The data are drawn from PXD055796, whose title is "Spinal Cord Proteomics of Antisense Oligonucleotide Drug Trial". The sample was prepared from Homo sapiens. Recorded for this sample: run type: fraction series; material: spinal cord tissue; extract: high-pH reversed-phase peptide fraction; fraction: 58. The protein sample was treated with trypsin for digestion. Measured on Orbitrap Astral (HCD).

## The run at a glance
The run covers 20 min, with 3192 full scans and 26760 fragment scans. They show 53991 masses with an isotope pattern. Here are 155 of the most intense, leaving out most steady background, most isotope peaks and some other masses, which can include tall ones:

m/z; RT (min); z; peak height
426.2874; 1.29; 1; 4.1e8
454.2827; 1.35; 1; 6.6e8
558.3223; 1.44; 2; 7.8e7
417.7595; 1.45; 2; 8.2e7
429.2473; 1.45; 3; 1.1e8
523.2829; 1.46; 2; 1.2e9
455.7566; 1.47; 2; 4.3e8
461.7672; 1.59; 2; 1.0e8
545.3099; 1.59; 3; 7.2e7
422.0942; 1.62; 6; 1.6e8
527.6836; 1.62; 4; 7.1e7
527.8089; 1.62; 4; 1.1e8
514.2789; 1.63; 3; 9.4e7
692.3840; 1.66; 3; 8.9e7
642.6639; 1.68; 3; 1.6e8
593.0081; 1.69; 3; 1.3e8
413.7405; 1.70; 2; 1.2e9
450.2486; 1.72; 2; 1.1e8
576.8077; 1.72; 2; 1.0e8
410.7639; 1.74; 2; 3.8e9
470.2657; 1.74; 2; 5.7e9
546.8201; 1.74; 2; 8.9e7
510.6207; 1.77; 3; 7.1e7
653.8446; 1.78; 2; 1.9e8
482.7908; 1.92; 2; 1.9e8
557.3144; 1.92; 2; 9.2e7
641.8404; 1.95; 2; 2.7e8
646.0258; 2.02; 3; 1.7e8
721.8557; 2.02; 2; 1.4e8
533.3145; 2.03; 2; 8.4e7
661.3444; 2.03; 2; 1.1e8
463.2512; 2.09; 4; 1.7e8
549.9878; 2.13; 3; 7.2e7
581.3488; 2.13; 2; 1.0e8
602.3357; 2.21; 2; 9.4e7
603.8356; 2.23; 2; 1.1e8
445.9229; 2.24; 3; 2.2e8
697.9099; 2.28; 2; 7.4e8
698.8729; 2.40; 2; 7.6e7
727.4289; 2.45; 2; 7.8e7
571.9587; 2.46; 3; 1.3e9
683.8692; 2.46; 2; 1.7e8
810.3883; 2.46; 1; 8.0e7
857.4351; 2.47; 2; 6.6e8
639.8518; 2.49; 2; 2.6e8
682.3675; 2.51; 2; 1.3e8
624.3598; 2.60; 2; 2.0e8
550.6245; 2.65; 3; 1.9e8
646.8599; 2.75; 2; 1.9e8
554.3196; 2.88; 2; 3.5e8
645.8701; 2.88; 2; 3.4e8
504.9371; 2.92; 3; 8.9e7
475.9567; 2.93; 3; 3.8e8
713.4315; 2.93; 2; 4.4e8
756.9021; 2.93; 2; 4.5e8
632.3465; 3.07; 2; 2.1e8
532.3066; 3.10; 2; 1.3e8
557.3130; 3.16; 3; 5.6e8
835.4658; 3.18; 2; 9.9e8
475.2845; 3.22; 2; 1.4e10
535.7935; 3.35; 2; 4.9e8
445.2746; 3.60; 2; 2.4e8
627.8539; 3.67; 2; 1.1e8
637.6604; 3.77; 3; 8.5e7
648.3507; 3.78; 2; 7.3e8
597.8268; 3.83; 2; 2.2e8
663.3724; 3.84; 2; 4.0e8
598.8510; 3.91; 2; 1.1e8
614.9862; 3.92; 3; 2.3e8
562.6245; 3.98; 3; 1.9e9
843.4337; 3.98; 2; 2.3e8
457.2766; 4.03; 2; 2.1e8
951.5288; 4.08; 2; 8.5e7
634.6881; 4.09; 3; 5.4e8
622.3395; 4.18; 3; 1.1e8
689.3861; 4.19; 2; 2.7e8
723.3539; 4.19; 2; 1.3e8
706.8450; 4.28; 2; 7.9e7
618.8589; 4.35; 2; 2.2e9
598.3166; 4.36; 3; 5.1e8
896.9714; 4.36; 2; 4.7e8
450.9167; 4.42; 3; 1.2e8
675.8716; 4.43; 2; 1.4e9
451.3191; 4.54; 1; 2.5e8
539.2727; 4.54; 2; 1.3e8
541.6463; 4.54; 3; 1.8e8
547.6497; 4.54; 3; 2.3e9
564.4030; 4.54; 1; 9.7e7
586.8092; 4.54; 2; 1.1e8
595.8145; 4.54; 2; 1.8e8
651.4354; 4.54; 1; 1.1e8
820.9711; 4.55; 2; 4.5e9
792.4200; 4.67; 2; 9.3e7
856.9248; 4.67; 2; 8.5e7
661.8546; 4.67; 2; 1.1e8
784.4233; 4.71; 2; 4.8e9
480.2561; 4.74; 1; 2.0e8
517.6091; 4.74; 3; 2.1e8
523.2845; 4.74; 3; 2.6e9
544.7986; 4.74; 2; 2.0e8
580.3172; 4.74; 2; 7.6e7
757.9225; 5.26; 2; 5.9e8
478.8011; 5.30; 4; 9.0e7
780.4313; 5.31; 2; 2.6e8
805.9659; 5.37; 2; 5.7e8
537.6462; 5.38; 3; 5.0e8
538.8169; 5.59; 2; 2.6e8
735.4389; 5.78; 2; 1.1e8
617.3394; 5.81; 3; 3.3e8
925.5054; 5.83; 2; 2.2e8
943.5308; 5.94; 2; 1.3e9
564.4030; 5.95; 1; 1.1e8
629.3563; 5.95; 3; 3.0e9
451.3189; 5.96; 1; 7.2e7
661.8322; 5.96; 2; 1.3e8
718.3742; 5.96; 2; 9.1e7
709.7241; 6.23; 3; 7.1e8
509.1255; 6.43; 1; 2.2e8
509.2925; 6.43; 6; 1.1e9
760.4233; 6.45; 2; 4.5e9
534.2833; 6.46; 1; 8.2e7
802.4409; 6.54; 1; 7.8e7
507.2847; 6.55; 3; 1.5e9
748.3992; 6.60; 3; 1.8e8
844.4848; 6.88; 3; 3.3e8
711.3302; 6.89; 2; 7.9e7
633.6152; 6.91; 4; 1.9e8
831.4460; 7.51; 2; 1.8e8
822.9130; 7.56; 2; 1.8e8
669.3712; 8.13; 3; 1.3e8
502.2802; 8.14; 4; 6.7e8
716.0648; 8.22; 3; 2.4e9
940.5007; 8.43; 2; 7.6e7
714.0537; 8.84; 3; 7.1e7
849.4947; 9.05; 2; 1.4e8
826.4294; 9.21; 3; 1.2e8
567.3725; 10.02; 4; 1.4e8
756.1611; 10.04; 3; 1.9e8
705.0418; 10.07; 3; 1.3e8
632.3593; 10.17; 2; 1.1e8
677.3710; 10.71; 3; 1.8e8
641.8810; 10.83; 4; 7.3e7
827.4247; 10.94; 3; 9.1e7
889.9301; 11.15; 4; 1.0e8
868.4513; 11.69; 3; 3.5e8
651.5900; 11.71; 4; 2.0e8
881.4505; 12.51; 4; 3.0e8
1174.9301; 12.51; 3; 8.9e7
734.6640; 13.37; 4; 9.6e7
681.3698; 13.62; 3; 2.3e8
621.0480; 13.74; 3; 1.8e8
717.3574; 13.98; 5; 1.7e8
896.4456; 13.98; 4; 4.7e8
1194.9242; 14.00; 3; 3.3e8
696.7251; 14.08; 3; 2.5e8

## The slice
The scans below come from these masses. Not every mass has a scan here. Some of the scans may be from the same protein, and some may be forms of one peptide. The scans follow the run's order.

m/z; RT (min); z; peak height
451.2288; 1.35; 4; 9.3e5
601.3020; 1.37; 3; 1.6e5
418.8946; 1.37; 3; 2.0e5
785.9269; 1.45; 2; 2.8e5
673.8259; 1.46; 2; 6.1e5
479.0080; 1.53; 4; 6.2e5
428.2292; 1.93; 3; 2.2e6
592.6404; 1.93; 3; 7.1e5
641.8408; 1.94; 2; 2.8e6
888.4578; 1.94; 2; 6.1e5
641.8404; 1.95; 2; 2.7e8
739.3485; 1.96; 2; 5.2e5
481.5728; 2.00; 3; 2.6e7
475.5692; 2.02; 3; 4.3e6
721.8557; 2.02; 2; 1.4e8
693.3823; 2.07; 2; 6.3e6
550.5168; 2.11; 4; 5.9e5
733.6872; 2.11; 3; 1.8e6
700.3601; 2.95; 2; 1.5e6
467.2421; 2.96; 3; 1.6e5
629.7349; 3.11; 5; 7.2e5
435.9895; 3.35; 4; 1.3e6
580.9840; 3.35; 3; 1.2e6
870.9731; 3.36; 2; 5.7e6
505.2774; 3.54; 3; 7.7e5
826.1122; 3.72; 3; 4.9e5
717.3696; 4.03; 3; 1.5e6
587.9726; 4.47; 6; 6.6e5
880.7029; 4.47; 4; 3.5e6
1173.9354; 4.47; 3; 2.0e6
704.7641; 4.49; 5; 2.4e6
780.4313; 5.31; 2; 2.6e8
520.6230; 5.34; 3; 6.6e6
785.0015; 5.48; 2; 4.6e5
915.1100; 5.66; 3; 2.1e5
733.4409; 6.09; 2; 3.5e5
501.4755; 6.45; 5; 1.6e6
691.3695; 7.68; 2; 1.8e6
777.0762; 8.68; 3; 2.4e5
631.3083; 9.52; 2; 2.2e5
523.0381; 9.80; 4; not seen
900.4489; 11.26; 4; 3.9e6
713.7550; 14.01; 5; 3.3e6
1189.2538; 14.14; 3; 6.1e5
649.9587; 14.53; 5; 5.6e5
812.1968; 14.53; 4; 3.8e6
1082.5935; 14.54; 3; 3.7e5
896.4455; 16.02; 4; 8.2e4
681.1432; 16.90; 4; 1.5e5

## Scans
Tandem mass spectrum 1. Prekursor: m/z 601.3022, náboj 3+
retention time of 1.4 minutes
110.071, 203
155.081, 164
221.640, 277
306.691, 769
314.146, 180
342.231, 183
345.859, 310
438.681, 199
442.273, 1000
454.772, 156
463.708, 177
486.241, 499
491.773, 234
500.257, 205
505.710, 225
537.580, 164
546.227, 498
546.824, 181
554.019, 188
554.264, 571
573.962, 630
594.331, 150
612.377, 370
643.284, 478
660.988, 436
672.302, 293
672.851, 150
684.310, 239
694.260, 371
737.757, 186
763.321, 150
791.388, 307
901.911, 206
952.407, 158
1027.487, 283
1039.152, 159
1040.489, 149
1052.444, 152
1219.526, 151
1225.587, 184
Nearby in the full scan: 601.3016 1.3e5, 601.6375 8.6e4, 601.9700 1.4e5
Sequence: (tmtpro)-HVAVTNM(ox)NEHSSR, 0.90
Ion assignments: Imm-H (110.071); b1^2 (221.640); b3^2 (306.691); y7^2 (438.681); b1 (442.273); b6-H2O^2 (454.772); y4 (486.241); y9^2 (546.227); b3 (612.377); y12-NH3^2 (672.302)

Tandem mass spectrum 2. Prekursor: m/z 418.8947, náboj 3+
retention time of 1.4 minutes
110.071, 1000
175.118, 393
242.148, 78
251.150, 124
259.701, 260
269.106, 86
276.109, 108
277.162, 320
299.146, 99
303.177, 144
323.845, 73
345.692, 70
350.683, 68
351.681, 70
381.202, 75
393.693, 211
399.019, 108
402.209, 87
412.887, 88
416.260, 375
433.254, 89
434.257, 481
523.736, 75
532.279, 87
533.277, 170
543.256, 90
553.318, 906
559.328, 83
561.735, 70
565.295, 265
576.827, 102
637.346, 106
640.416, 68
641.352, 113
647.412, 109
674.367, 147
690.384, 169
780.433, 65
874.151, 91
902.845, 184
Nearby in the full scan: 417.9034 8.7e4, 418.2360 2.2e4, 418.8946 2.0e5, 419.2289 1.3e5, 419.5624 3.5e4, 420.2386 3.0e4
Sequence: (tmtpro)-EMHHLQR, 0.75; or (tmtpro)-MEHHLQR, 0.20
Ion assignments (first sequence): Imm-H (110.071); y1 (175.118); LQ internal (242.148); HL internal (251.150); MH internal (269.106); y4^2 (277.162); y2 (303.177); y5^2 (345.692); b3^2 (351.681); precursor-H2O^3 (412.887); y3 (416.260); b1 (434.257); y4 (553.318); b2 (565.295)

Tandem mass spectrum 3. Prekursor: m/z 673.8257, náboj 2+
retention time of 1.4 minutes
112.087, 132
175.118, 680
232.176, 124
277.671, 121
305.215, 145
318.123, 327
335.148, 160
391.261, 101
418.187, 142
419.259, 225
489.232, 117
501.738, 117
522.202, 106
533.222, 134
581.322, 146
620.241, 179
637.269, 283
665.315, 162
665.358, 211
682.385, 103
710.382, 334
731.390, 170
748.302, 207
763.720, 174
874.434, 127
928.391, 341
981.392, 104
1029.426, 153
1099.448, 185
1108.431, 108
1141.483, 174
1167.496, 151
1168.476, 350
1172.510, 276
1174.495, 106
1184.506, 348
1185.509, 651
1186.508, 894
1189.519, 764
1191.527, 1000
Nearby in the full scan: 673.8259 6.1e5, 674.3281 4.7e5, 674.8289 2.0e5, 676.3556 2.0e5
Sequence: (tmtpro)-NYQNSTC(cam)R, 0.95
Ion assignments: Imm-R-NH3 (112.087); y1 (175.118); tag ion (305.215); y2-NH3 (318.123); y2 (335.148); a1 (391.261); y3-H2O (418.187); b1 (419.259); y5-NH3 (620.241); y5 (637.269); precursor-NH3^2 (665.315); a3 (682.385); b3 (710.382); y6-NH3 (748.302); y7 (928.391)

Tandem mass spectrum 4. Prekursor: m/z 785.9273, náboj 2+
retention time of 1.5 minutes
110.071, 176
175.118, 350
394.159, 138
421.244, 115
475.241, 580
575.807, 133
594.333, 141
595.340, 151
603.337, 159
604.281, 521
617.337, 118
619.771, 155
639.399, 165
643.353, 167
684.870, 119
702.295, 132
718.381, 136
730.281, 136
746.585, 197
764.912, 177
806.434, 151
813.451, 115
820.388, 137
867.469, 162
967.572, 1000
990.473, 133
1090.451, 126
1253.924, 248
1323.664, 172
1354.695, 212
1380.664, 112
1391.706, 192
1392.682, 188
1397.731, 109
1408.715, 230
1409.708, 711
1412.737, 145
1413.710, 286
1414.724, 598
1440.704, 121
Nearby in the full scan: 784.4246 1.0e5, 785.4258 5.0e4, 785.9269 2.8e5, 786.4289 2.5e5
Sequence: (tmtpro)-DK(tmtpro)DEHYR, 0.90
Ion assignments: Imm-H (110.071); y1 (175.118); y3 (475.241); y4 (604.281); b5^2 (617.337); b3 (967.572)

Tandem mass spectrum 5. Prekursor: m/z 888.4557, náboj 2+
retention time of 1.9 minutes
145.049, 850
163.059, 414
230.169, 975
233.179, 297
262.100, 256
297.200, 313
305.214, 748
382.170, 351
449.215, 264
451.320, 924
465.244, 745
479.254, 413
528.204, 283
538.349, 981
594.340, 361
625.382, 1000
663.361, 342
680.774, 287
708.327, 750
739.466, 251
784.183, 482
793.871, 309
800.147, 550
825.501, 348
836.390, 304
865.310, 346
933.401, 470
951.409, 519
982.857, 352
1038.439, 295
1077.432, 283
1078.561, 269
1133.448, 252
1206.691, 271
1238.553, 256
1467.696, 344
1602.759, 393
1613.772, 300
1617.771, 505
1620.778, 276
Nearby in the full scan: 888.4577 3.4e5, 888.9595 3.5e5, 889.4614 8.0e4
Sequence: (tmtpro)-C(cam)ENQDSISSK(tmtpro), 0.99
Ion assignments: tag ion (305.214); y1 (451.320); b1 (465.244); y2 (538.349); y3 (625.382); b3 (708.327); y5 (825.501); b4 (836.390); b5-H2O (933.401); b5 (951.409); b6 (1038.439); b8 (1238.553)

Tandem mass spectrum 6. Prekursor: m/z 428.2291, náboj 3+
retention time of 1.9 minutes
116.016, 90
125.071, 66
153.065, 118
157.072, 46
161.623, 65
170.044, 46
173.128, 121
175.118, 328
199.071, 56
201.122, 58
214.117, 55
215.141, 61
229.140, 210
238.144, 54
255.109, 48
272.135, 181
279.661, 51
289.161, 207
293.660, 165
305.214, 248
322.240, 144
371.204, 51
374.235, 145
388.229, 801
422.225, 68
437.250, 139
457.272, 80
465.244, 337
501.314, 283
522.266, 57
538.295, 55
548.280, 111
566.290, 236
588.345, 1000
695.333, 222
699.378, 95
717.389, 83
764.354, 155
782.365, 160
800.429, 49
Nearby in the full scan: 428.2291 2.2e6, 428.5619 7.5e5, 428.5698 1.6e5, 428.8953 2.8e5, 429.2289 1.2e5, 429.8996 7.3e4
Sequence: (tmtpro)-C(cam)TESLVNR, 0.99
Ion assignments: SL-CO internal (173.128); y1 (175.118); SL internal (201.122); VN internal (214.117); y2-NH3 (272.135); y2 (289.161); tag ion (305.214); y3-NH3 (371.204); y3 (388.229); precursor-H2O^3 (422.225); a1 (437.250); b1 (465.244); y4 (501.314); a2 (538.295); b2-H2O (548.280); b2 (566.290); y5 (588.345); b3 (695.333); y6-H2O (699.378); y6 (717.389); b4-H2O (764.354); b4 (782.365); y7-H2O (800.429)

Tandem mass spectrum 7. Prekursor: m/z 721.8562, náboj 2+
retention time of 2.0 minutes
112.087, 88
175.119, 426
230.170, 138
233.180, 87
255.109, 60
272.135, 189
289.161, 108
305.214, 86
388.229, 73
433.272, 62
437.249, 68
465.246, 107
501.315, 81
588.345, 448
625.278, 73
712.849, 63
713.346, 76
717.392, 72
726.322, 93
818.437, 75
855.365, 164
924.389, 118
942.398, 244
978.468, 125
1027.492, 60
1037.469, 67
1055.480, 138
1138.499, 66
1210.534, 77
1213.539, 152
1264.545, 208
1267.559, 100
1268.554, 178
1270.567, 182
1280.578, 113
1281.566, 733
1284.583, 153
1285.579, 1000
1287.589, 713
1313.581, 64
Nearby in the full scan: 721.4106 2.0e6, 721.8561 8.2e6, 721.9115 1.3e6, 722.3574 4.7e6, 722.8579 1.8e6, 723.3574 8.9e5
Against scan 6, the neutral mass is about 160.03 Da heavier. The peaks in common include scan 6's b1, y1, y2, y3, y4, y5 and y6. Shifted by that mass: scan 6's b2 to 726.322 (b3 here), b3 to 855.365 (b4 here), b4 to 942.398 (b5 here).
Sequence: (tmtpro)-C(cam)C(cam)TESLVNR, 0.99
Ion assignments: Imm-R-NH3 (112.087); y1 (175.119); y2-NH3 (272.135); y2 (289.161); tag ion (305.214); y3 (388.229); a1 (437.249); b1 (465.246); y4 (501.315); y5 (588.345); b2 (625.278); precursor-H2O^2 (712.849); precursor-NH3^2 (713.346); y6 (717.392); b3 (726.322); y7 (818.437); b4 (855.365); b5-H2O (924.389); b5 (942.398); y8 (978.468); a6 (1027.492); b6-H2O (1037.469); b6 (1055.480)

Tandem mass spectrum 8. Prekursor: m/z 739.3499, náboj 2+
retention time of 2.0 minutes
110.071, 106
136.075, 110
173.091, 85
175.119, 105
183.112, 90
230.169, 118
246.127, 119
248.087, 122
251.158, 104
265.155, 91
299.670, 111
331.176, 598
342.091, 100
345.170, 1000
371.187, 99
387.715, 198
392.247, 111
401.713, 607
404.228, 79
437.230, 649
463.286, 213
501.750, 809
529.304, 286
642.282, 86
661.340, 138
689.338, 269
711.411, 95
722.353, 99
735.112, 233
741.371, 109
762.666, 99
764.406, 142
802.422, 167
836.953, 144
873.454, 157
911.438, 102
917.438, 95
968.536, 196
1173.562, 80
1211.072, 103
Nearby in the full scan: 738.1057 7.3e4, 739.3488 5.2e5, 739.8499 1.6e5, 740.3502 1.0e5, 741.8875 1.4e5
Sequence: (tmtpro)-SHC(cam)IAEVEND, 0.99
Ion assignments: Imm-H (110.071); y2 (248.087); b1 (392.247); b5^2 (437.230); b6^2 (501.750); b2 (529.304); a3 (661.340); b3 (689.338); b4 (802.422); b5 (873.454)

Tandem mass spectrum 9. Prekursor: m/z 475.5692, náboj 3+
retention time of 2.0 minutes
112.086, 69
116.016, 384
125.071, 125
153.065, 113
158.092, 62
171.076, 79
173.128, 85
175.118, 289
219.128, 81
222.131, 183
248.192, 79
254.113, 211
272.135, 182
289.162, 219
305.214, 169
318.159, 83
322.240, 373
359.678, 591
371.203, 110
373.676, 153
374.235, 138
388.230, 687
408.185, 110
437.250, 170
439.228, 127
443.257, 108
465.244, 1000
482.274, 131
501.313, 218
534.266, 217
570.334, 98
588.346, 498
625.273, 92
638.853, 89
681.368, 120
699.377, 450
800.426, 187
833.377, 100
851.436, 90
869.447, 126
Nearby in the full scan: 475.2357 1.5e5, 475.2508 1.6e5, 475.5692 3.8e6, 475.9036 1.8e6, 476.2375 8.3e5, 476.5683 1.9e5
Compared with scan 7, this peptide measures about 18.01 Da lighter. The peaks in common include scan 7's b1, b2, y1, y2, y3, y4 and y5. Moved by the same mass: scan 7's y6 to 699.377, y7 to 800.426.
Sequence: (tmtpro)-C(cam)C(cam)TE(-h2o)SLVNR, 0.85
Ion assignments: Imm-R-NH3 (112.086); y1-NH3 (158.092); y1 (175.118); y2-NH3 (272.135); y2 (289.162); tag ion (305.214); y3-NH3 (371.203); y3 (388.230); a1 (437.250); b1 (465.244); y4 (501.313); y5-H2O (570.334); y5 (588.346); b2 (625.273); y6-H2O (681.368); y6 (699.377); y7 (800.426)

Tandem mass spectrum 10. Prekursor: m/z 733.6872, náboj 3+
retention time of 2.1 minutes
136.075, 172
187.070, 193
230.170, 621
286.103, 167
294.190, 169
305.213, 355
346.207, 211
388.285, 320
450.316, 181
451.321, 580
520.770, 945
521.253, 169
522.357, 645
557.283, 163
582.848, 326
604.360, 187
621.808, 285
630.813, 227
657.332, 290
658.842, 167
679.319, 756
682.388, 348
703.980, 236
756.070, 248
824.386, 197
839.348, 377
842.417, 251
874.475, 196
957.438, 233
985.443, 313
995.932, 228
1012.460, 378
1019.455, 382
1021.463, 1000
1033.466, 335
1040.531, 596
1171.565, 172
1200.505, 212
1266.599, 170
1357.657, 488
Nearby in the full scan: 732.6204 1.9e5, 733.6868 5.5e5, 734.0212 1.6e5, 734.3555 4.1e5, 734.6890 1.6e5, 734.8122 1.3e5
Sequence: (tmtpro)-RETYGEMADC(cam)C(cam)AK(tmtpro), 0.99
Ion assignments: Imm-Y (136.075); GE internal (187.070); tag ion (305.213); b3^2 (346.207); y1 (451.321); b6^2 (520.770); y2 (522.357); b8^2 (621.808); b9^2 (679.319); y3 (682.388); b11^2 (839.348); y4 (842.417); y5 (957.438); b6 (1040.531); b7 (1171.565)

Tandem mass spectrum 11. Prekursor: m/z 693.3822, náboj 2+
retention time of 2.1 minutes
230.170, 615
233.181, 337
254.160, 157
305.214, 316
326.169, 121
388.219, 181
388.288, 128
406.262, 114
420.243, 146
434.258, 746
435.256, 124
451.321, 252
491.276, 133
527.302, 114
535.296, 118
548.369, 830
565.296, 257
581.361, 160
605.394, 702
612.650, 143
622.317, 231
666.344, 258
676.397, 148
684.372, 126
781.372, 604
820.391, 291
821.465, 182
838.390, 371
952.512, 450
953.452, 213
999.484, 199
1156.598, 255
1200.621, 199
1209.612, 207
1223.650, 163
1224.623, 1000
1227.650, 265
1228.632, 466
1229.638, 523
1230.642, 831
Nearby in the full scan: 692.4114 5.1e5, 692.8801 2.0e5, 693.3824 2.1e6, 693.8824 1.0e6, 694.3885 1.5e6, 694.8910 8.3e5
Sequence: (tmtpro)-EMESGPK(tmtpro), 0.98
Ion assignments: tag ion (305.214); a1 (406.262); b1 (434.258); y1 (451.321); y2 (548.369); b2 (565.296); y3 (605.394); a3 (666.344); precursor-H2O^2 (684.372); b4 (781.372); b5-H2O (820.391); y5 (821.465); b5 (838.390); y6 (952.512)

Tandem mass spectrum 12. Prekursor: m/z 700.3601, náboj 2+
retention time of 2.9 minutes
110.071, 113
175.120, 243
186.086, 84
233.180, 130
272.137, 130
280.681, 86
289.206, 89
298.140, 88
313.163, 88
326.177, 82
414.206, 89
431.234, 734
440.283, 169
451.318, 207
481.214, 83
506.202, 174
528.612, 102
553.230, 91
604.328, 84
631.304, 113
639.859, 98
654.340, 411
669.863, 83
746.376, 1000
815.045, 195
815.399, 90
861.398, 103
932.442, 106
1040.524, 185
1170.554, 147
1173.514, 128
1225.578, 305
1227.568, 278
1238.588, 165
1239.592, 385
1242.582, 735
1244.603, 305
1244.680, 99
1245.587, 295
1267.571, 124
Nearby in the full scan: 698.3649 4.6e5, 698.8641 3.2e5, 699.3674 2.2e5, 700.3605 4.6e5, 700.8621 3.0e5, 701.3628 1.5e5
Sequence: (tmtpro)-YADLSDAANR, 0.99
Ion assignments: y1 (175.120); AN internal (186.086); y2-NH3 (272.137); y4-NH3 (414.206); y4 (431.234); a1 (440.283); b3 (654.340); y7 (746.376); y8 (861.398); y9 (932.442); b7 (1040.524); b9 (1225.578)

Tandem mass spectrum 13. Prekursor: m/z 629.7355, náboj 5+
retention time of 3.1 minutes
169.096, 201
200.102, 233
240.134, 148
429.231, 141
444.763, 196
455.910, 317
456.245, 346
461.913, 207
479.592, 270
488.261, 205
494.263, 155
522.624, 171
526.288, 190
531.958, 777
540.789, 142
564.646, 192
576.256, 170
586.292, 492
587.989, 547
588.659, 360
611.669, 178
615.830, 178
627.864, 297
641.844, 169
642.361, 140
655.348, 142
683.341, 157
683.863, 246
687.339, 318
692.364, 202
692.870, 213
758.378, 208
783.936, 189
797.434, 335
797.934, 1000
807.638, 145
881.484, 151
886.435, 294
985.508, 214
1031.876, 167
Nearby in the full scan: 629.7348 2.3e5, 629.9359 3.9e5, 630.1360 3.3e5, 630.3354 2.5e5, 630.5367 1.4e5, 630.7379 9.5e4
Sequence: (tmtpro)-RAEGLGHEQTPLPAAQAQVQATGPEAGR, 0.90
Ion assignments: PA internal (169.096); AQ internal (200.102); PAA internal (240.134); b6^2 (444.763); b10^3 (461.913); b11^3 (494.263); b12^3 (531.958); y6 (586.292); b14^3 (587.989); b15^3 (611.669); b9^2 (641.844); y14-H2O^2 (683.341); y7 (687.339); b10^2 (692.364); b10^2+i (692.870); y8 (758.378); b12^2 (797.434); b14^2 (881.484); y9 (886.435); y10 (985.508)

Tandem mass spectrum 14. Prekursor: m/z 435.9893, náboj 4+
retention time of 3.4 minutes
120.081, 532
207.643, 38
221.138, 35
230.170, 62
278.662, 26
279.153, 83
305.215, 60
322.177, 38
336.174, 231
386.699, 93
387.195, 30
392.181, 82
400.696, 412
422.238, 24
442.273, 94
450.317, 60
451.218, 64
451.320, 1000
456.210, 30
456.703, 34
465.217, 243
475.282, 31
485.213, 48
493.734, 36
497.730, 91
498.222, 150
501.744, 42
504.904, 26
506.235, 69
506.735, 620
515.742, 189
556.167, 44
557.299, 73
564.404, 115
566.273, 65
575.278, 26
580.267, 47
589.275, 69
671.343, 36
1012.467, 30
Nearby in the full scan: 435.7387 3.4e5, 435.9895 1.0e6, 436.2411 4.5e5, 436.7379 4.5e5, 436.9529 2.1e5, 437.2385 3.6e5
Sequence: (tmtpro)-HDNEETFLK(tmtpro), 0.99
Ion assignments: Imm-F (120.081); b2^2 (279.153); tag ion (305.215); b3^2 (336.174); b4-NH3^2 (392.181); b4^2 (400.696); b1 (442.273); y1 (451.320); b5-H2O^2 (456.210); b5-NH3^2 (456.703); b5^2 (465.217); b6-H2O^2 (506.735); b6^2 (515.742); b2 (557.299); y2 (564.404); b7-H2O^2 (580.267); b7^2 (589.275); b3 (671.343); b6-H2O (1012.467)

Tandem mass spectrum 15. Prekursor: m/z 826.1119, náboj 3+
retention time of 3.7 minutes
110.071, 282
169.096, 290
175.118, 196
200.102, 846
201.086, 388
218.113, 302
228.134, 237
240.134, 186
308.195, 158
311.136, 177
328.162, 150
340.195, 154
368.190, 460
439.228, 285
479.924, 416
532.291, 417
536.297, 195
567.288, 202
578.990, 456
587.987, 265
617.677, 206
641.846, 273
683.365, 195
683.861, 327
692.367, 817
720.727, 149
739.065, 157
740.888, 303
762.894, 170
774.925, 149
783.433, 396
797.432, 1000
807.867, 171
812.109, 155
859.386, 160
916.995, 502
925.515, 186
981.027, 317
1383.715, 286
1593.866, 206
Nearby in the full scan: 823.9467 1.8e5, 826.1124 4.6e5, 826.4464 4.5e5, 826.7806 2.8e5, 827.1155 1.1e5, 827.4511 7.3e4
Relative to scan 13, this peptide measures about 668.33 Da lighter. The peaks in common include that scan's b9^2, b10^2 and b12^2. Moved by the same mass: that scan's y9 to 218.113 (y2 here).
Sequence: (tmtpro)-RAEGLGHEQTPLPAAQAQVQA, 0.90
Ion assignments: Imm-H (110.071); PA internal (169.096); y2-H2O (200.102); y2-NH3 (201.086); y2 (218.113); QV internal (228.134); PAA internal (240.134); PLP internal (308.195); QAQ internal (328.162); PAAQ internal (368.190); PAAQA internal (439.228); PAAQAQ internal (567.288); b9^2 (641.846); b10-H2O^2 (683.365); b10-NH3^2 (683.861); b10^2 (692.367); b11^2 (740.888); b12^2 (797.432); b15^2 (916.995); b16^2 (981.027); b10 (1383.715); b12 (1593.866)

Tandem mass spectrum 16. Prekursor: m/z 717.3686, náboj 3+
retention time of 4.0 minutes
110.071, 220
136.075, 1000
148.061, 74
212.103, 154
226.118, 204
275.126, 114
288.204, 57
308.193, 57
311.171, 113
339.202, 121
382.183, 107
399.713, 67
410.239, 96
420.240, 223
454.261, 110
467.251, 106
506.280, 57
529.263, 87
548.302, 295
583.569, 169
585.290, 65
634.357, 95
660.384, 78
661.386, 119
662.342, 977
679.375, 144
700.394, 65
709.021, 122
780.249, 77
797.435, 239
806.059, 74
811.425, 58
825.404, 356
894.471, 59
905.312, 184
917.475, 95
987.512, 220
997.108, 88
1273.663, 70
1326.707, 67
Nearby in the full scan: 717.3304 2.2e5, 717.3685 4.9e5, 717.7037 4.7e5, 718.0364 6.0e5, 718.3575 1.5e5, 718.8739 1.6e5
Sequence: (tmtpro)-DQNYPGAIAIHHPNVAE, 0.80
Ion assignments: Imm-H (110.071); Imm-Y (136.075); y1 (148.061); PN internal (212.103); PGA internal (226.118); HH internal (275.126); PNV internal (311.171); PGAI internal (339.202); PGAIA internal (410.239); b1 (420.240); y5 (529.263); b2 (548.302); a3 (634.357); b3 (662.342); b12^2 (811.425); b4 (825.404); y9 (987.512)

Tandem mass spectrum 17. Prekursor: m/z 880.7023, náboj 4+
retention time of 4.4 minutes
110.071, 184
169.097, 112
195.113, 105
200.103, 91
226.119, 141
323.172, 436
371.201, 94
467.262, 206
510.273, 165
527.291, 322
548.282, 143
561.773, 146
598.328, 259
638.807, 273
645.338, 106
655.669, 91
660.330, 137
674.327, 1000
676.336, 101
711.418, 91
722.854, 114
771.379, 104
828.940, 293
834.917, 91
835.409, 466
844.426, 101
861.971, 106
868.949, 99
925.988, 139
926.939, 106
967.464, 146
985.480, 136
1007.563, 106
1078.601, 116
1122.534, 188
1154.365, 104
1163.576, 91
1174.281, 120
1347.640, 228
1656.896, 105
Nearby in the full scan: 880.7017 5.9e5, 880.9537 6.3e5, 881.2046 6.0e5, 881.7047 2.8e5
Sequence: (tmtpro)-YSEATEHPGAPPQPPPPQQQAQPALAPPSAR, 0.90
Ion assignments: Imm-H (110.071); AP internal (169.097); PP internal (195.113); QA internal (200.103); PQ internal (226.119); PPQ internal (323.172); y5-NH3 (510.273); y5 (527.291); PPPQQ internal (548.282); b7^2 (561.773); y6 (598.328); b9^2 (638.807); PPPPQQ internal (645.338); b10^2 (674.327); PPPQQQ internal (676.336); y7 (711.418); b11^2 (722.854); b12^2 (771.379); y16^2 (828.940); b13^2 (835.409); y17-NH3^2 (868.949); y18^2 (925.988); b6-H2O (967.464); b6 (985.480); y10 (1007.563); y11 (1078.601); b7 (1122.534); b10 (1347.640); y16 (1656.896)

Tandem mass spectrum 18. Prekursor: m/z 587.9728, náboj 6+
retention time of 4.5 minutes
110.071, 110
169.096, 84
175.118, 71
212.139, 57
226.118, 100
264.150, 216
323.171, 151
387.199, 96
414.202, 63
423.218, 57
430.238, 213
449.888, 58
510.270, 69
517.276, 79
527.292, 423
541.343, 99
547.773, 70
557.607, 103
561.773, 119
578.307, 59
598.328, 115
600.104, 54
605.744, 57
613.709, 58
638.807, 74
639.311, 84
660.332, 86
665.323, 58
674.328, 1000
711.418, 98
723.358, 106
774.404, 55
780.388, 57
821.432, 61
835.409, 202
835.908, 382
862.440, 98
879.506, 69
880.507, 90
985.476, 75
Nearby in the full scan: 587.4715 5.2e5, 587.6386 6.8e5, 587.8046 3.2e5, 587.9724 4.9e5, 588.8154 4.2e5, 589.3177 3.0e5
Sequence: (tmtpro)-YSEATEHPGAPPQPPPPQQQAQPALAPPSAR isolated at M+3, 0.90
Ion assignments: Imm-H (110.071); AP internal (169.096); y1 (175.118); PQ internal (226.118); y5^2 (264.150); PPQ internal (323.171); y4 (430.238); y5-NH3 (510.270); PPQPP internal (517.276); y5 (527.292); b7^2 (561.773); y6 (598.328); b9^2 (638.807); b9^2+i (639.311); b10-H2O^2 (665.323); b10^2 (674.328); y7 (711.418); b13^2 (835.409); b13^2+i (835.908); y9 (879.506); y9+i (880.507); b6 (985.476)

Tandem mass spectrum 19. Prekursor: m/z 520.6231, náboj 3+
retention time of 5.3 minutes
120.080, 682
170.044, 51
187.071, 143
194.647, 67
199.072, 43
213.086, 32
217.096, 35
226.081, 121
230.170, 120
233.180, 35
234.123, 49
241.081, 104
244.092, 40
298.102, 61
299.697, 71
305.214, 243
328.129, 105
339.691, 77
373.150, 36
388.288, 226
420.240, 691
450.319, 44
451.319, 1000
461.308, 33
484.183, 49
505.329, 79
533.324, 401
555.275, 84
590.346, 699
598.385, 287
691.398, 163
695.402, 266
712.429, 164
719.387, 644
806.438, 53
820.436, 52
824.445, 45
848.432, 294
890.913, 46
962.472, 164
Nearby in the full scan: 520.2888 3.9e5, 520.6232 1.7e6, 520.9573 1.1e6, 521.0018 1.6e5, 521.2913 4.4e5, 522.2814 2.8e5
Sequence: (tmtpro)-DLGEENFK(tmtpro), 0.99
Ion assignments: Imm-F (120.080); GE internal (187.071); EN-H2O internal (226.081); EN internal (244.092); y2^2 (299.697); tag ion (305.214); b1 (420.240); y1 (451.319); a2 (505.329); b2 (533.324); b3 (590.346); y2 (598.385); a4 (691.398); y3-NH3 (695.402); y3 (712.429); b4 (719.387); a5 (820.436); y4-NH3 (824.445); b5 (848.432); b6 (962.472)

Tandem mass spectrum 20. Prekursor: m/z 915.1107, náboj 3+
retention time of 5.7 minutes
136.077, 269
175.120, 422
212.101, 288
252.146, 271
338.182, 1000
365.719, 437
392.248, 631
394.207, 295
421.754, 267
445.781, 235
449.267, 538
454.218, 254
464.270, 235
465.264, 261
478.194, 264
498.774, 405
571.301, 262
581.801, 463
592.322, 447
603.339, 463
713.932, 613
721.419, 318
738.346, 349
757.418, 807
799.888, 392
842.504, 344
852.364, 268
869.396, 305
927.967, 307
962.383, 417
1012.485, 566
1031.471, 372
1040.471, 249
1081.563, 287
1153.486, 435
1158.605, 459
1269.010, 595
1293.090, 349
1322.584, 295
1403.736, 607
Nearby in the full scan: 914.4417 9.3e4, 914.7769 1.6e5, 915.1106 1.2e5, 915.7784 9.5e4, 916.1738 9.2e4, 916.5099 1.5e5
Sequence: (tmtpro)-SGPGPGLGSGSTSGPADSVMRQ(deam)DYR isolated at M+2, 0.85
Ion assignments: Imm-Y (136.077); y1 (175.120); GPG internal (212.101); y2 (338.182); b1 (392.248); b2 (449.267); b4 (603.339); y5 (738.346); b6 (757.418); y6-NH3 (852.364); y6 (869.396); y9-NH3 (1153.486); b11 (1158.605); b14 (1403.736)

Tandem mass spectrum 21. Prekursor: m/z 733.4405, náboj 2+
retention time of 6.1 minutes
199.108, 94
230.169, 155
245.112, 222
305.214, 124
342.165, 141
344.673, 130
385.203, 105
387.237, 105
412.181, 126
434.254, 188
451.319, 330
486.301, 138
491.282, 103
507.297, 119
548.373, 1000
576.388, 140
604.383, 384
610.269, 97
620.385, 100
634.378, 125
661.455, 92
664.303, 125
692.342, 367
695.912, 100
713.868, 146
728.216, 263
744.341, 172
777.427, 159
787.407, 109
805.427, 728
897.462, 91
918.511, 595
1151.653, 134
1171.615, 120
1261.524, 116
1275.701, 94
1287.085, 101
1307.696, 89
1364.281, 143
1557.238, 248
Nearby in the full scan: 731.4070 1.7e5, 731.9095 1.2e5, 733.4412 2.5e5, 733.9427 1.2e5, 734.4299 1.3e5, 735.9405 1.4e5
Sequence: (tmtpro)-EEELLPK(tmtpro), 0.99
Ion assignments: tag ion (305.214); b1 (434.254); y1 (451.319); y2 (548.373); y3 (661.455); b3 (692.342); a4 (777.427); b4 (805.427); b5 (918.511)

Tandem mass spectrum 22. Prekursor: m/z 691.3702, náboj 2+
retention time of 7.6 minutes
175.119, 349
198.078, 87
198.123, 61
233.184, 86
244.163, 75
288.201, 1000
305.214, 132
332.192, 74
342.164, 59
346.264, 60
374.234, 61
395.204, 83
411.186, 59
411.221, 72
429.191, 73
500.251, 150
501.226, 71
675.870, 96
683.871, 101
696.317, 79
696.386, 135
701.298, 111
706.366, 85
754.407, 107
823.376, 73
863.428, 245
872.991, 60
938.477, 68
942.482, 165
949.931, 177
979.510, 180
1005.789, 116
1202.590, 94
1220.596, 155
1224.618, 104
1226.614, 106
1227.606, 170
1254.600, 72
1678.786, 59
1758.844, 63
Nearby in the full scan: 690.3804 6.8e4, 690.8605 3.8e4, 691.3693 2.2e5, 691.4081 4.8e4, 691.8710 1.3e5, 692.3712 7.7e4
Sequence: (tmtpro)-VDLTMDDIR, 0.98
Ion assignments: y1 (175.119); y2 (288.201); tag ion (305.214); y4-H2O (500.251); y4-NH3 (501.226); y7 (863.428); b6 (979.510)

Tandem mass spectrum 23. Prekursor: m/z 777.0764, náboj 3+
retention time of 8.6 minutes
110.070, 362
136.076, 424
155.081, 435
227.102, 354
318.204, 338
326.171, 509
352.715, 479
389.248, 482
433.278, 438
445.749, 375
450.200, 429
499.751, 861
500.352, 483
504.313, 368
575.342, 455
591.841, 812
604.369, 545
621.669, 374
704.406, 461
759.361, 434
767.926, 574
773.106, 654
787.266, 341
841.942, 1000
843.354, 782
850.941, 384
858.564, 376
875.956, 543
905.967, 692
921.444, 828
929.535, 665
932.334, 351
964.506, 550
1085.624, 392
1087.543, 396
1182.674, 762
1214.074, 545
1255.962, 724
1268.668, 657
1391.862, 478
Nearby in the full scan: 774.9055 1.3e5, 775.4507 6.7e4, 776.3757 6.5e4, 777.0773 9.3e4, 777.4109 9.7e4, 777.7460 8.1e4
Sequence: (tmtpro)-QAAEC(cam)GPEPGVSGVGELIVR, 0.90
Ion assignments: y4 (500.352); b3 (575.342); y12^2 (591.841); b6 (921.444); y9 (929.535); y11 (1085.624); y12 (1182.674)

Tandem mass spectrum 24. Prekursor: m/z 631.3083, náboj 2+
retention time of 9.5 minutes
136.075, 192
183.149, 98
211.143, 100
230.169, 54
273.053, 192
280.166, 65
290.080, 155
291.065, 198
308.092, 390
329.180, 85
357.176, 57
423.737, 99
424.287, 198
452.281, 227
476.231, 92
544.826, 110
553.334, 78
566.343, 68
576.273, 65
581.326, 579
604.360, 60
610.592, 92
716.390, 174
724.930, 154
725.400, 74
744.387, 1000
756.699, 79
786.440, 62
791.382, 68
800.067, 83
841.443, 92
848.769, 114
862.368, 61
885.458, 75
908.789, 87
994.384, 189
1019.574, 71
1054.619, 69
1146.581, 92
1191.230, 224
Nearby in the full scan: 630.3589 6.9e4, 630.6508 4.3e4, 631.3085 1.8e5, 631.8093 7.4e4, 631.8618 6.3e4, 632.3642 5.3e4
Sequence: (tmtpro)-FEYPIC(cam)E, 0.98
Ion assignments: Imm-Y (136.075); PI-CO internal (183.149); PI internal (211.143); y2-H2O (290.080); y2 (308.092); a1 (424.287); b1 (452.281); a2 (553.334); b2 (581.326); a3 (716.390); b3 (744.387); b4 (841.443)

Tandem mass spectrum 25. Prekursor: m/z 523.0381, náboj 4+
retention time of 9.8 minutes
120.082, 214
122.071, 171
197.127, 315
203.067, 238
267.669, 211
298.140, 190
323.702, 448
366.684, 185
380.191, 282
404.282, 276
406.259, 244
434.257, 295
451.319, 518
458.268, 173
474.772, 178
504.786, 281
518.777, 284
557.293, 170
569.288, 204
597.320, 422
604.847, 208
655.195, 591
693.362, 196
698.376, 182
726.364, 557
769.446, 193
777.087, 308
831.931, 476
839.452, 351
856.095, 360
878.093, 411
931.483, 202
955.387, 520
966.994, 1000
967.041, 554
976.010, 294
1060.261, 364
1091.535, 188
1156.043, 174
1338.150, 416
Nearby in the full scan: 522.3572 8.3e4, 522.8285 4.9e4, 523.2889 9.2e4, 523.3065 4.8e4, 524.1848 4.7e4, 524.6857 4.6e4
Sequence: (tmtpro)-EYELLSDELNQK(tmtpro), 0.90
Ion assignments: a1 (406.259); b1 (434.257); y1 (451.319); precursor-NH3^4 (518.777); b2 (597.320); a3 (698.376); b3 (726.364); b4 (839.452)

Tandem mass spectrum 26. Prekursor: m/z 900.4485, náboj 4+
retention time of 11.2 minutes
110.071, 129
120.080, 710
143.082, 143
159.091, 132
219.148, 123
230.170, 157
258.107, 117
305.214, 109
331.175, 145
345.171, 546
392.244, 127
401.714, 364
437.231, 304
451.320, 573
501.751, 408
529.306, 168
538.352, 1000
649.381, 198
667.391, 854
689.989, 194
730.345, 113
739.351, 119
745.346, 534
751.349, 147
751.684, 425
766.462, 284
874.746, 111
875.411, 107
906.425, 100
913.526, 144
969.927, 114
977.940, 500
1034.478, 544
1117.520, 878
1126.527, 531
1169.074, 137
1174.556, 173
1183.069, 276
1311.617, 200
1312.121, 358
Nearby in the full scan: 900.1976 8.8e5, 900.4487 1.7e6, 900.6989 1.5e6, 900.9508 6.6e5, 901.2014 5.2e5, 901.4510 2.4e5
Compared with scan 8, this peptide measures about 2121.08 Da heavier. The peaks in common include that scan's b1, b2, b5^2 and b6^2.
Sequence: (tmtpro)-SHC(cam)IAEVENDEM(ox)PADLPSLAADFVESK(tmtpro), 0.90
Ion assignments: Imm-H (110.071); Imm-F (120.080); AA internal (143.082); AAD internal (258.107); tag ion (305.214); b3^2 (345.171); b1 (392.244); b4^2 (401.714); b5^2 (437.231); y1 (451.320); b6^2 (501.751); b2 (529.306); y2 (538.352); y3-H2O (649.381); y3 (667.391); b10^2 (730.345); y4 (766.462); y5 (913.526)

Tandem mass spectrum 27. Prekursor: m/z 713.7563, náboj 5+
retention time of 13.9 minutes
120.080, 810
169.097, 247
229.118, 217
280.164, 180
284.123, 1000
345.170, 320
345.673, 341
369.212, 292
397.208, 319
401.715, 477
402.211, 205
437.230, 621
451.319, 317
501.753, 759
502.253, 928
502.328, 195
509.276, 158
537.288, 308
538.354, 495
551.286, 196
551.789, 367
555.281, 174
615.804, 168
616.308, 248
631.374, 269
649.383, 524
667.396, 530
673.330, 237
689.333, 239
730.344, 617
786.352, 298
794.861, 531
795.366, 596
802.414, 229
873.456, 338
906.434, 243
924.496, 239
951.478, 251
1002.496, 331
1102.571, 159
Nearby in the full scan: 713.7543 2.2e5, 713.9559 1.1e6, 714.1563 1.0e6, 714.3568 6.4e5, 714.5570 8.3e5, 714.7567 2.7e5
Sequence: (tmtpro)-SHC(cam)IAEVENDEMPADLPS(-h2o)LAADFVESK(tmtpro), 0.10; or (tmtpro)-SHC(cam)IAEVENDEMPADLPSLAADFVE(-h2o)SK(tmtpro), 0.10; or (tmtpro)-SHC(cam)IAEVENDEMPADLPSLAAD(-h2o)FVESK(tmtpro), 0.05; or (tmtpro)-SHC(cam)IAEVENDEMPAD(-h2o)LPSLAADFVESK(tmtpro), 0.05
Ion assignments (first sequence): Imm-F (120.080); PA internal (169.097); EV internal (229.118); LPS(-h2o) internal (280.164); PAD internal (284.123); b3^2 (345.170); PADL internal (397.208); b4^2 (401.715); b5^2 (437.230); y1 (451.319); b6^2 (501.753); b6^2+i (502.253); y2 (538.354); b7^2 (551.286); b8^2 (615.804); b8^2+i (616.308); y3-H2O (649.383); y3 (667.396); b3 (689.333); b10^2 (730.344); b11-NH3^2 (786.352); b11^2 (794.861); b11^2+i (795.366); b4 (802.414); b5 (873.456); b6 (1002.496)

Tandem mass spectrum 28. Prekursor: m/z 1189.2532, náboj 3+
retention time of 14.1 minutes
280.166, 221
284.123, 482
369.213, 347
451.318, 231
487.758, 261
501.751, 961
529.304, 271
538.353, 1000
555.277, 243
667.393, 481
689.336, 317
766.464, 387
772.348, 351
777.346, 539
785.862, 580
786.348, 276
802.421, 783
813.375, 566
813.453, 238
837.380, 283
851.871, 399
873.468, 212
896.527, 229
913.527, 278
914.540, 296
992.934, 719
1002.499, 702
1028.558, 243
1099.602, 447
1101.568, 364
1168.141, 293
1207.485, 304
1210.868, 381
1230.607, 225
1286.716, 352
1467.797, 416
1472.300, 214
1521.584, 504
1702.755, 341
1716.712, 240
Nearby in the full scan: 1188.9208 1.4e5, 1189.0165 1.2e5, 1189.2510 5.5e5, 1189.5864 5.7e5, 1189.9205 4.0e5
Compared with scan 26, the neutral mass is about 33.03 Da lighter. Recurring here: scan 26's b2, b6^2, y1, y2, y3, y4 and y5.
Sequence: (tmtpro)-SHC(cam)IAEVEN(-nh3)DEMPADLPSLAADFVESK(tmtpro), 0.70
Ion assignments: PAD internal (284.123); PSLA internal (369.213); y1 (451.318); b6^2 (501.751); b2 (529.304); y2 (538.353); PSLAAD internal (555.277); y3 (667.393); b3 (689.336); y4 (766.464); b11-H2O^2 (777.346); b11^2 (786.348); b4 (802.421); b12^2 (851.871); b5 (873.468); y5 (913.527); b6 (1002.499); y6 (1028.558); y7 (1099.602); b7 (1101.568); b8 (1230.607); y11 (1467.797); b12 (1702.755)

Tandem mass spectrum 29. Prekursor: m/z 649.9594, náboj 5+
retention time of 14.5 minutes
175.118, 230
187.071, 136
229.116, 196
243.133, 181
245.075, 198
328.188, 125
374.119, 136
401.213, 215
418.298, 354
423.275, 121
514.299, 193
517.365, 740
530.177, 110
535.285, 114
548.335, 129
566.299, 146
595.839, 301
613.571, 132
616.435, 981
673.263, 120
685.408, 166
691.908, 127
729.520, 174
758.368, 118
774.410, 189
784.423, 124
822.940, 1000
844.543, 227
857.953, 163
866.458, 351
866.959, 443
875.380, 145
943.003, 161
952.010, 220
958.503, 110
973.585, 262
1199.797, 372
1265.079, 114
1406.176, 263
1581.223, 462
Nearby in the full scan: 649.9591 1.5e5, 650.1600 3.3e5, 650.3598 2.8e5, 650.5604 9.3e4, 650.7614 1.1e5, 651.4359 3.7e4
Sequence: (tmtpro)-LVVLDEELEGISPDELK(tmtpro)DELPER, 0.99
Ion assignments: y1 (175.118); EG internal (187.071); LD internal (229.116); EL internal (243.133); DE internal (245.075); VLD internal (328.188); DEE internal (374.119); y3 (401.213); b1 (418.298); y4 (514.299); b2 (517.365); K(tmtpro)D internal (548.335); y7^2 (595.839); b3 (616.435); b4 (729.520); y6 (758.368); y10^2 (774.410); y11^2 (822.940); b5 (844.543); y12-NH3^2 (857.953); y12^2 (866.458); y12^2+i (866.959); y14-NH3^2 (943.003); b6 (973.585)

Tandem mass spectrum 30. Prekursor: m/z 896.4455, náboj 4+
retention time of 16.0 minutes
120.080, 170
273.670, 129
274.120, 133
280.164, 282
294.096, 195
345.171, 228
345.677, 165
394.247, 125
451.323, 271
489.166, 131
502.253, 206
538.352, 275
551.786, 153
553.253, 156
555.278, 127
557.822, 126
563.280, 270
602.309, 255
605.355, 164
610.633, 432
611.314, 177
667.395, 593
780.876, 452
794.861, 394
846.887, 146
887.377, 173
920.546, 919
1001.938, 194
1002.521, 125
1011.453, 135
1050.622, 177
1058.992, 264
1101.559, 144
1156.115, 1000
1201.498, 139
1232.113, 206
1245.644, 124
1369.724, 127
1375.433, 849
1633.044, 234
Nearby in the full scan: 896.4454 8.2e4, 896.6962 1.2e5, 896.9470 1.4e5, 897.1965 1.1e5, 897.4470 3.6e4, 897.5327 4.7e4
Compared with scan 26, this peptide measures about 16.01 Da lighter. The peaks in common include scan 26's b3^2, y1, y2 and y3.
Sequence: (tmtpro)-SHC(cam)IAEVENDEMPADLPSLAADFVESK(tmtpro), 0.90
Ion assignments: Imm-F (120.080); b3^2 (345.171); y1 (451.323); y2 (538.352); PSLAAD internal (555.278); y3 (667.395); b11^2 (794.861); b15^2 (1001.938); b7 (1101.559)

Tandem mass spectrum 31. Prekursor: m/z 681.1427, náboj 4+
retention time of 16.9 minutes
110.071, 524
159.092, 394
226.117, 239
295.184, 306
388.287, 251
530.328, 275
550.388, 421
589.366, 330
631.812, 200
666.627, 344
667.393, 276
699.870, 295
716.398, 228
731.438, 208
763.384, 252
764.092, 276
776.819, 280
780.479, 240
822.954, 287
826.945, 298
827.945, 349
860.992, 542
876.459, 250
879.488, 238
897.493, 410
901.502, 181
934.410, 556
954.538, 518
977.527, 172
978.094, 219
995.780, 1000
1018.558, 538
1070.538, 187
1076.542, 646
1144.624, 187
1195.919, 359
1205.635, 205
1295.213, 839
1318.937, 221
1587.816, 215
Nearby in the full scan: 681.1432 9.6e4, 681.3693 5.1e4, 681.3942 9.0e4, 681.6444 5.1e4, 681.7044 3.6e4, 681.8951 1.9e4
Sequence: unknown
Seems to contain ions of: (tmtpro)-DVDEIEAWISEK(tmtpro) (3+, m/z 681.37): y3 (667.393); b4 (763.384); y4 (780.479); b5 (876.459); b7 (1076.542)

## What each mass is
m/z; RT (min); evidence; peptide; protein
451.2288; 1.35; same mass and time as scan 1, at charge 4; (tmtpro)-HVAVTNM(ox)NEHSSR; KIF5B (or a close relative)
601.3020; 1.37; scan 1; (tmtpro)-HVAVTNM(ox)NEHSSR; KIF5B (or a close relative)
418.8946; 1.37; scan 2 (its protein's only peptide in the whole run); (tmtpro)-EMHHLQR (uncertain); KRIT1, if the peptide is right (rests on one peptide)
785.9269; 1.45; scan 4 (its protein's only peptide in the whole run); (tmtpro)-DK(tmtpro)DEHYR; C6orf136 (rests on one peptide)
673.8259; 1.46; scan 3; (tmtpro)-NYQNSTC(cam)R; Protease 1 (P15636) of Achromobacter lyticus, a contaminant
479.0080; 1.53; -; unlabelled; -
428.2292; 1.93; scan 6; (tmtpro)-C(cam)TESLVNR; ALB
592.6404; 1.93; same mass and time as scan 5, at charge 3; (tmtpro)-C(cam)ENQDSISSK(tmtpro); ALB
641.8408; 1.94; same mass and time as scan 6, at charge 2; (tmtpro)-C(cam)TESLVNR; ALB
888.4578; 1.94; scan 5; (tmtpro)-C(cam)ENQDSISSK(tmtpro); ALB
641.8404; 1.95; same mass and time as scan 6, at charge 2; (tmtpro)-C(cam)TESLVNR; ALB
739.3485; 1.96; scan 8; (tmtpro)-SHC(cam)IAEVEND; ALB
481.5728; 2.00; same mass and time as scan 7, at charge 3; (tmtpro)-C(cam)C(cam)TESLVNR; ALB
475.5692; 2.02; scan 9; (tmtpro)-C(cam)C(cam)TE(-h2o)SLVNR; ALB
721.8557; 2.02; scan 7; (tmtpro)-C(cam)C(cam)TESLVNR; ALB
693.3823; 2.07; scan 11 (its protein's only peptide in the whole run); (tmtpro)-EMESGPK(tmtpro); HCLS1 (rests on one peptide)
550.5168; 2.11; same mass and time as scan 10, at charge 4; (tmtpro)-RETYGEMADC(cam)C(cam)AK(tmtpro); ALB
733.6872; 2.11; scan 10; (tmtpro)-RETYGEMADC(cam)C(cam)AK(tmtpro); ALB
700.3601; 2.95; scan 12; (tmtpro)-YADLSDAANR; PRPH
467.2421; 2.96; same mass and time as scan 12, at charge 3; (tmtpro)-YADLSDAANR; PRPH
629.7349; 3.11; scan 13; (tmtpro)-RAEGLGHEQTPLPAAQAQVQATGPEAGR; MAP6
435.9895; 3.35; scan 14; (tmtpro)-HDNEETFLK(tmtpro); ALB
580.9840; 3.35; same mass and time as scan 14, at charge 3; (tmtpro)-HDNEETFLK(tmtpro); ALB
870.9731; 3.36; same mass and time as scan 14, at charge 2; (tmtpro)-HDNEETFLK(tmtpro); ALB
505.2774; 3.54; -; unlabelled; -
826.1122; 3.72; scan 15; (tmtpro)-RAEGLGHEQTPLPAAQAQVQA; MAP6
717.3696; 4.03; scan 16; (tmtpro)-DQNYPGAIAIHHPNVAE (uncertain); Protease 1 (P15636) of Achromobacter lyticus, a contaminant, if the peptide is right
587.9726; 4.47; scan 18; (tmtpro)-YSEATEHPGAPPQPPPPQQQAQPALAPPSAR isolated at M+3; MAP6
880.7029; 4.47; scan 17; (tmtpro)-YSEATEHPGAPPQPPPPQQQAQPALAPPSAR; MAP6
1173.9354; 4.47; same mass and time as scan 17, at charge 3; (tmtpro)-YSEATEHPGAPPQPPPPQQQAQPALAPPSAR; MAP6
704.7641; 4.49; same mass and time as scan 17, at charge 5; (tmtpro)-YSEATEHPGAPPQPPPPQQQAQPALAPPSAR; MAP6
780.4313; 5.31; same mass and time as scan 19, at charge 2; (tmtpro)-DLGEENFK(tmtpro); ALB
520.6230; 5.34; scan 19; (tmtpro)-DLGEENFK(tmtpro); ALB
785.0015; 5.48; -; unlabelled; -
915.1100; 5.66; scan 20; (tmtpro)-SGPGPGLGSGSTSGPADSVMRQ(deam)DYR isolated at M+2; MAP6
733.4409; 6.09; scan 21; (tmtpro)-EEELLPK(tmtpro); RDH14
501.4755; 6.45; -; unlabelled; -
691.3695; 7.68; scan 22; (tmtpro)-VDLTMDDIR; PITPNA
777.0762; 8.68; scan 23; (tmtpro)-QAAEC(cam)GPEPGVSGVGELIVR; RDH14
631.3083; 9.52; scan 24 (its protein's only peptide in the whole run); (tmtpro)-FEYPIC(cam)E; CFHR5 (rests on one peptide)
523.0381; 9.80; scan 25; (tmtpro)-EYELLSDELNQK(tmtpro); KIF5B
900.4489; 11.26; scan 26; (tmtpro)-SHC(cam)IAEVENDEM(ox)PADLPSLAADFVESK(tmtpro); ALB
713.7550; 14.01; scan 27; (tmtpro)-SHC(cam)IAEVENDEMPADLPS(-h2o)LAADFVESK(tmtpro) (only a guess); ALB, if the peptide is right
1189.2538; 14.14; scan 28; (tmtpro)-SHC(cam)IAEVEN(-nh3)DEMPADLPSLAADFVESK(tmtpro) (uncertain); ALB, if the peptide is right
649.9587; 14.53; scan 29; (tmtpro)-LVVLDEELEGISPDELK(tmtpro)DELPER; GMFB
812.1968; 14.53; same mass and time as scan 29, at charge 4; (tmtpro)-LVVLDEELEGISPDELK(tmtpro)DELPER; GMFB
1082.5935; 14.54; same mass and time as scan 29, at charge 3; (tmtpro)-LVVLDEELEGISPDELK(tmtpro)DELPER; GMFB
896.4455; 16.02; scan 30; (tmtpro)-SHC(cam)IAEVENDEMPADLPSLAADFVESK(tmtpro); ALB
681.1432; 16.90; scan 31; unlabelled; -

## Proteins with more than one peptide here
- Scans 1 and 25: 2 peptides of Kinesin-1 heavy chain (KIF5B, P33176). These scans cover residues 191-203 and 515-526 of its 963 residues. 1 of the peptides could also come from a close relative.
- Scans 5, 6, 7, 8, 9, 10, 14, 19, 26 and 30: 8 peptides of Albumin (ALB, P02768). These scans cover residues 37-44, 105-117, 152-160, 289-298, 311-337 and 500-508 of its 609 residues. Scans 27 and 28 may belong here too.
- Scans 13, 15, 17, 18 and 20: 4 peptides of Microtubule-associated protein 6 (MAP6, Q96JE9). These scans cover residues 33-63, 102-126 and 250-277 of its 813 residues.
- Scans 21 and 23: 2 peptides of Retinol dehydrogenase 14 (RDH14, Q9HBH5). These scans cover residues 93-112 and 308-314 of its 336 residues.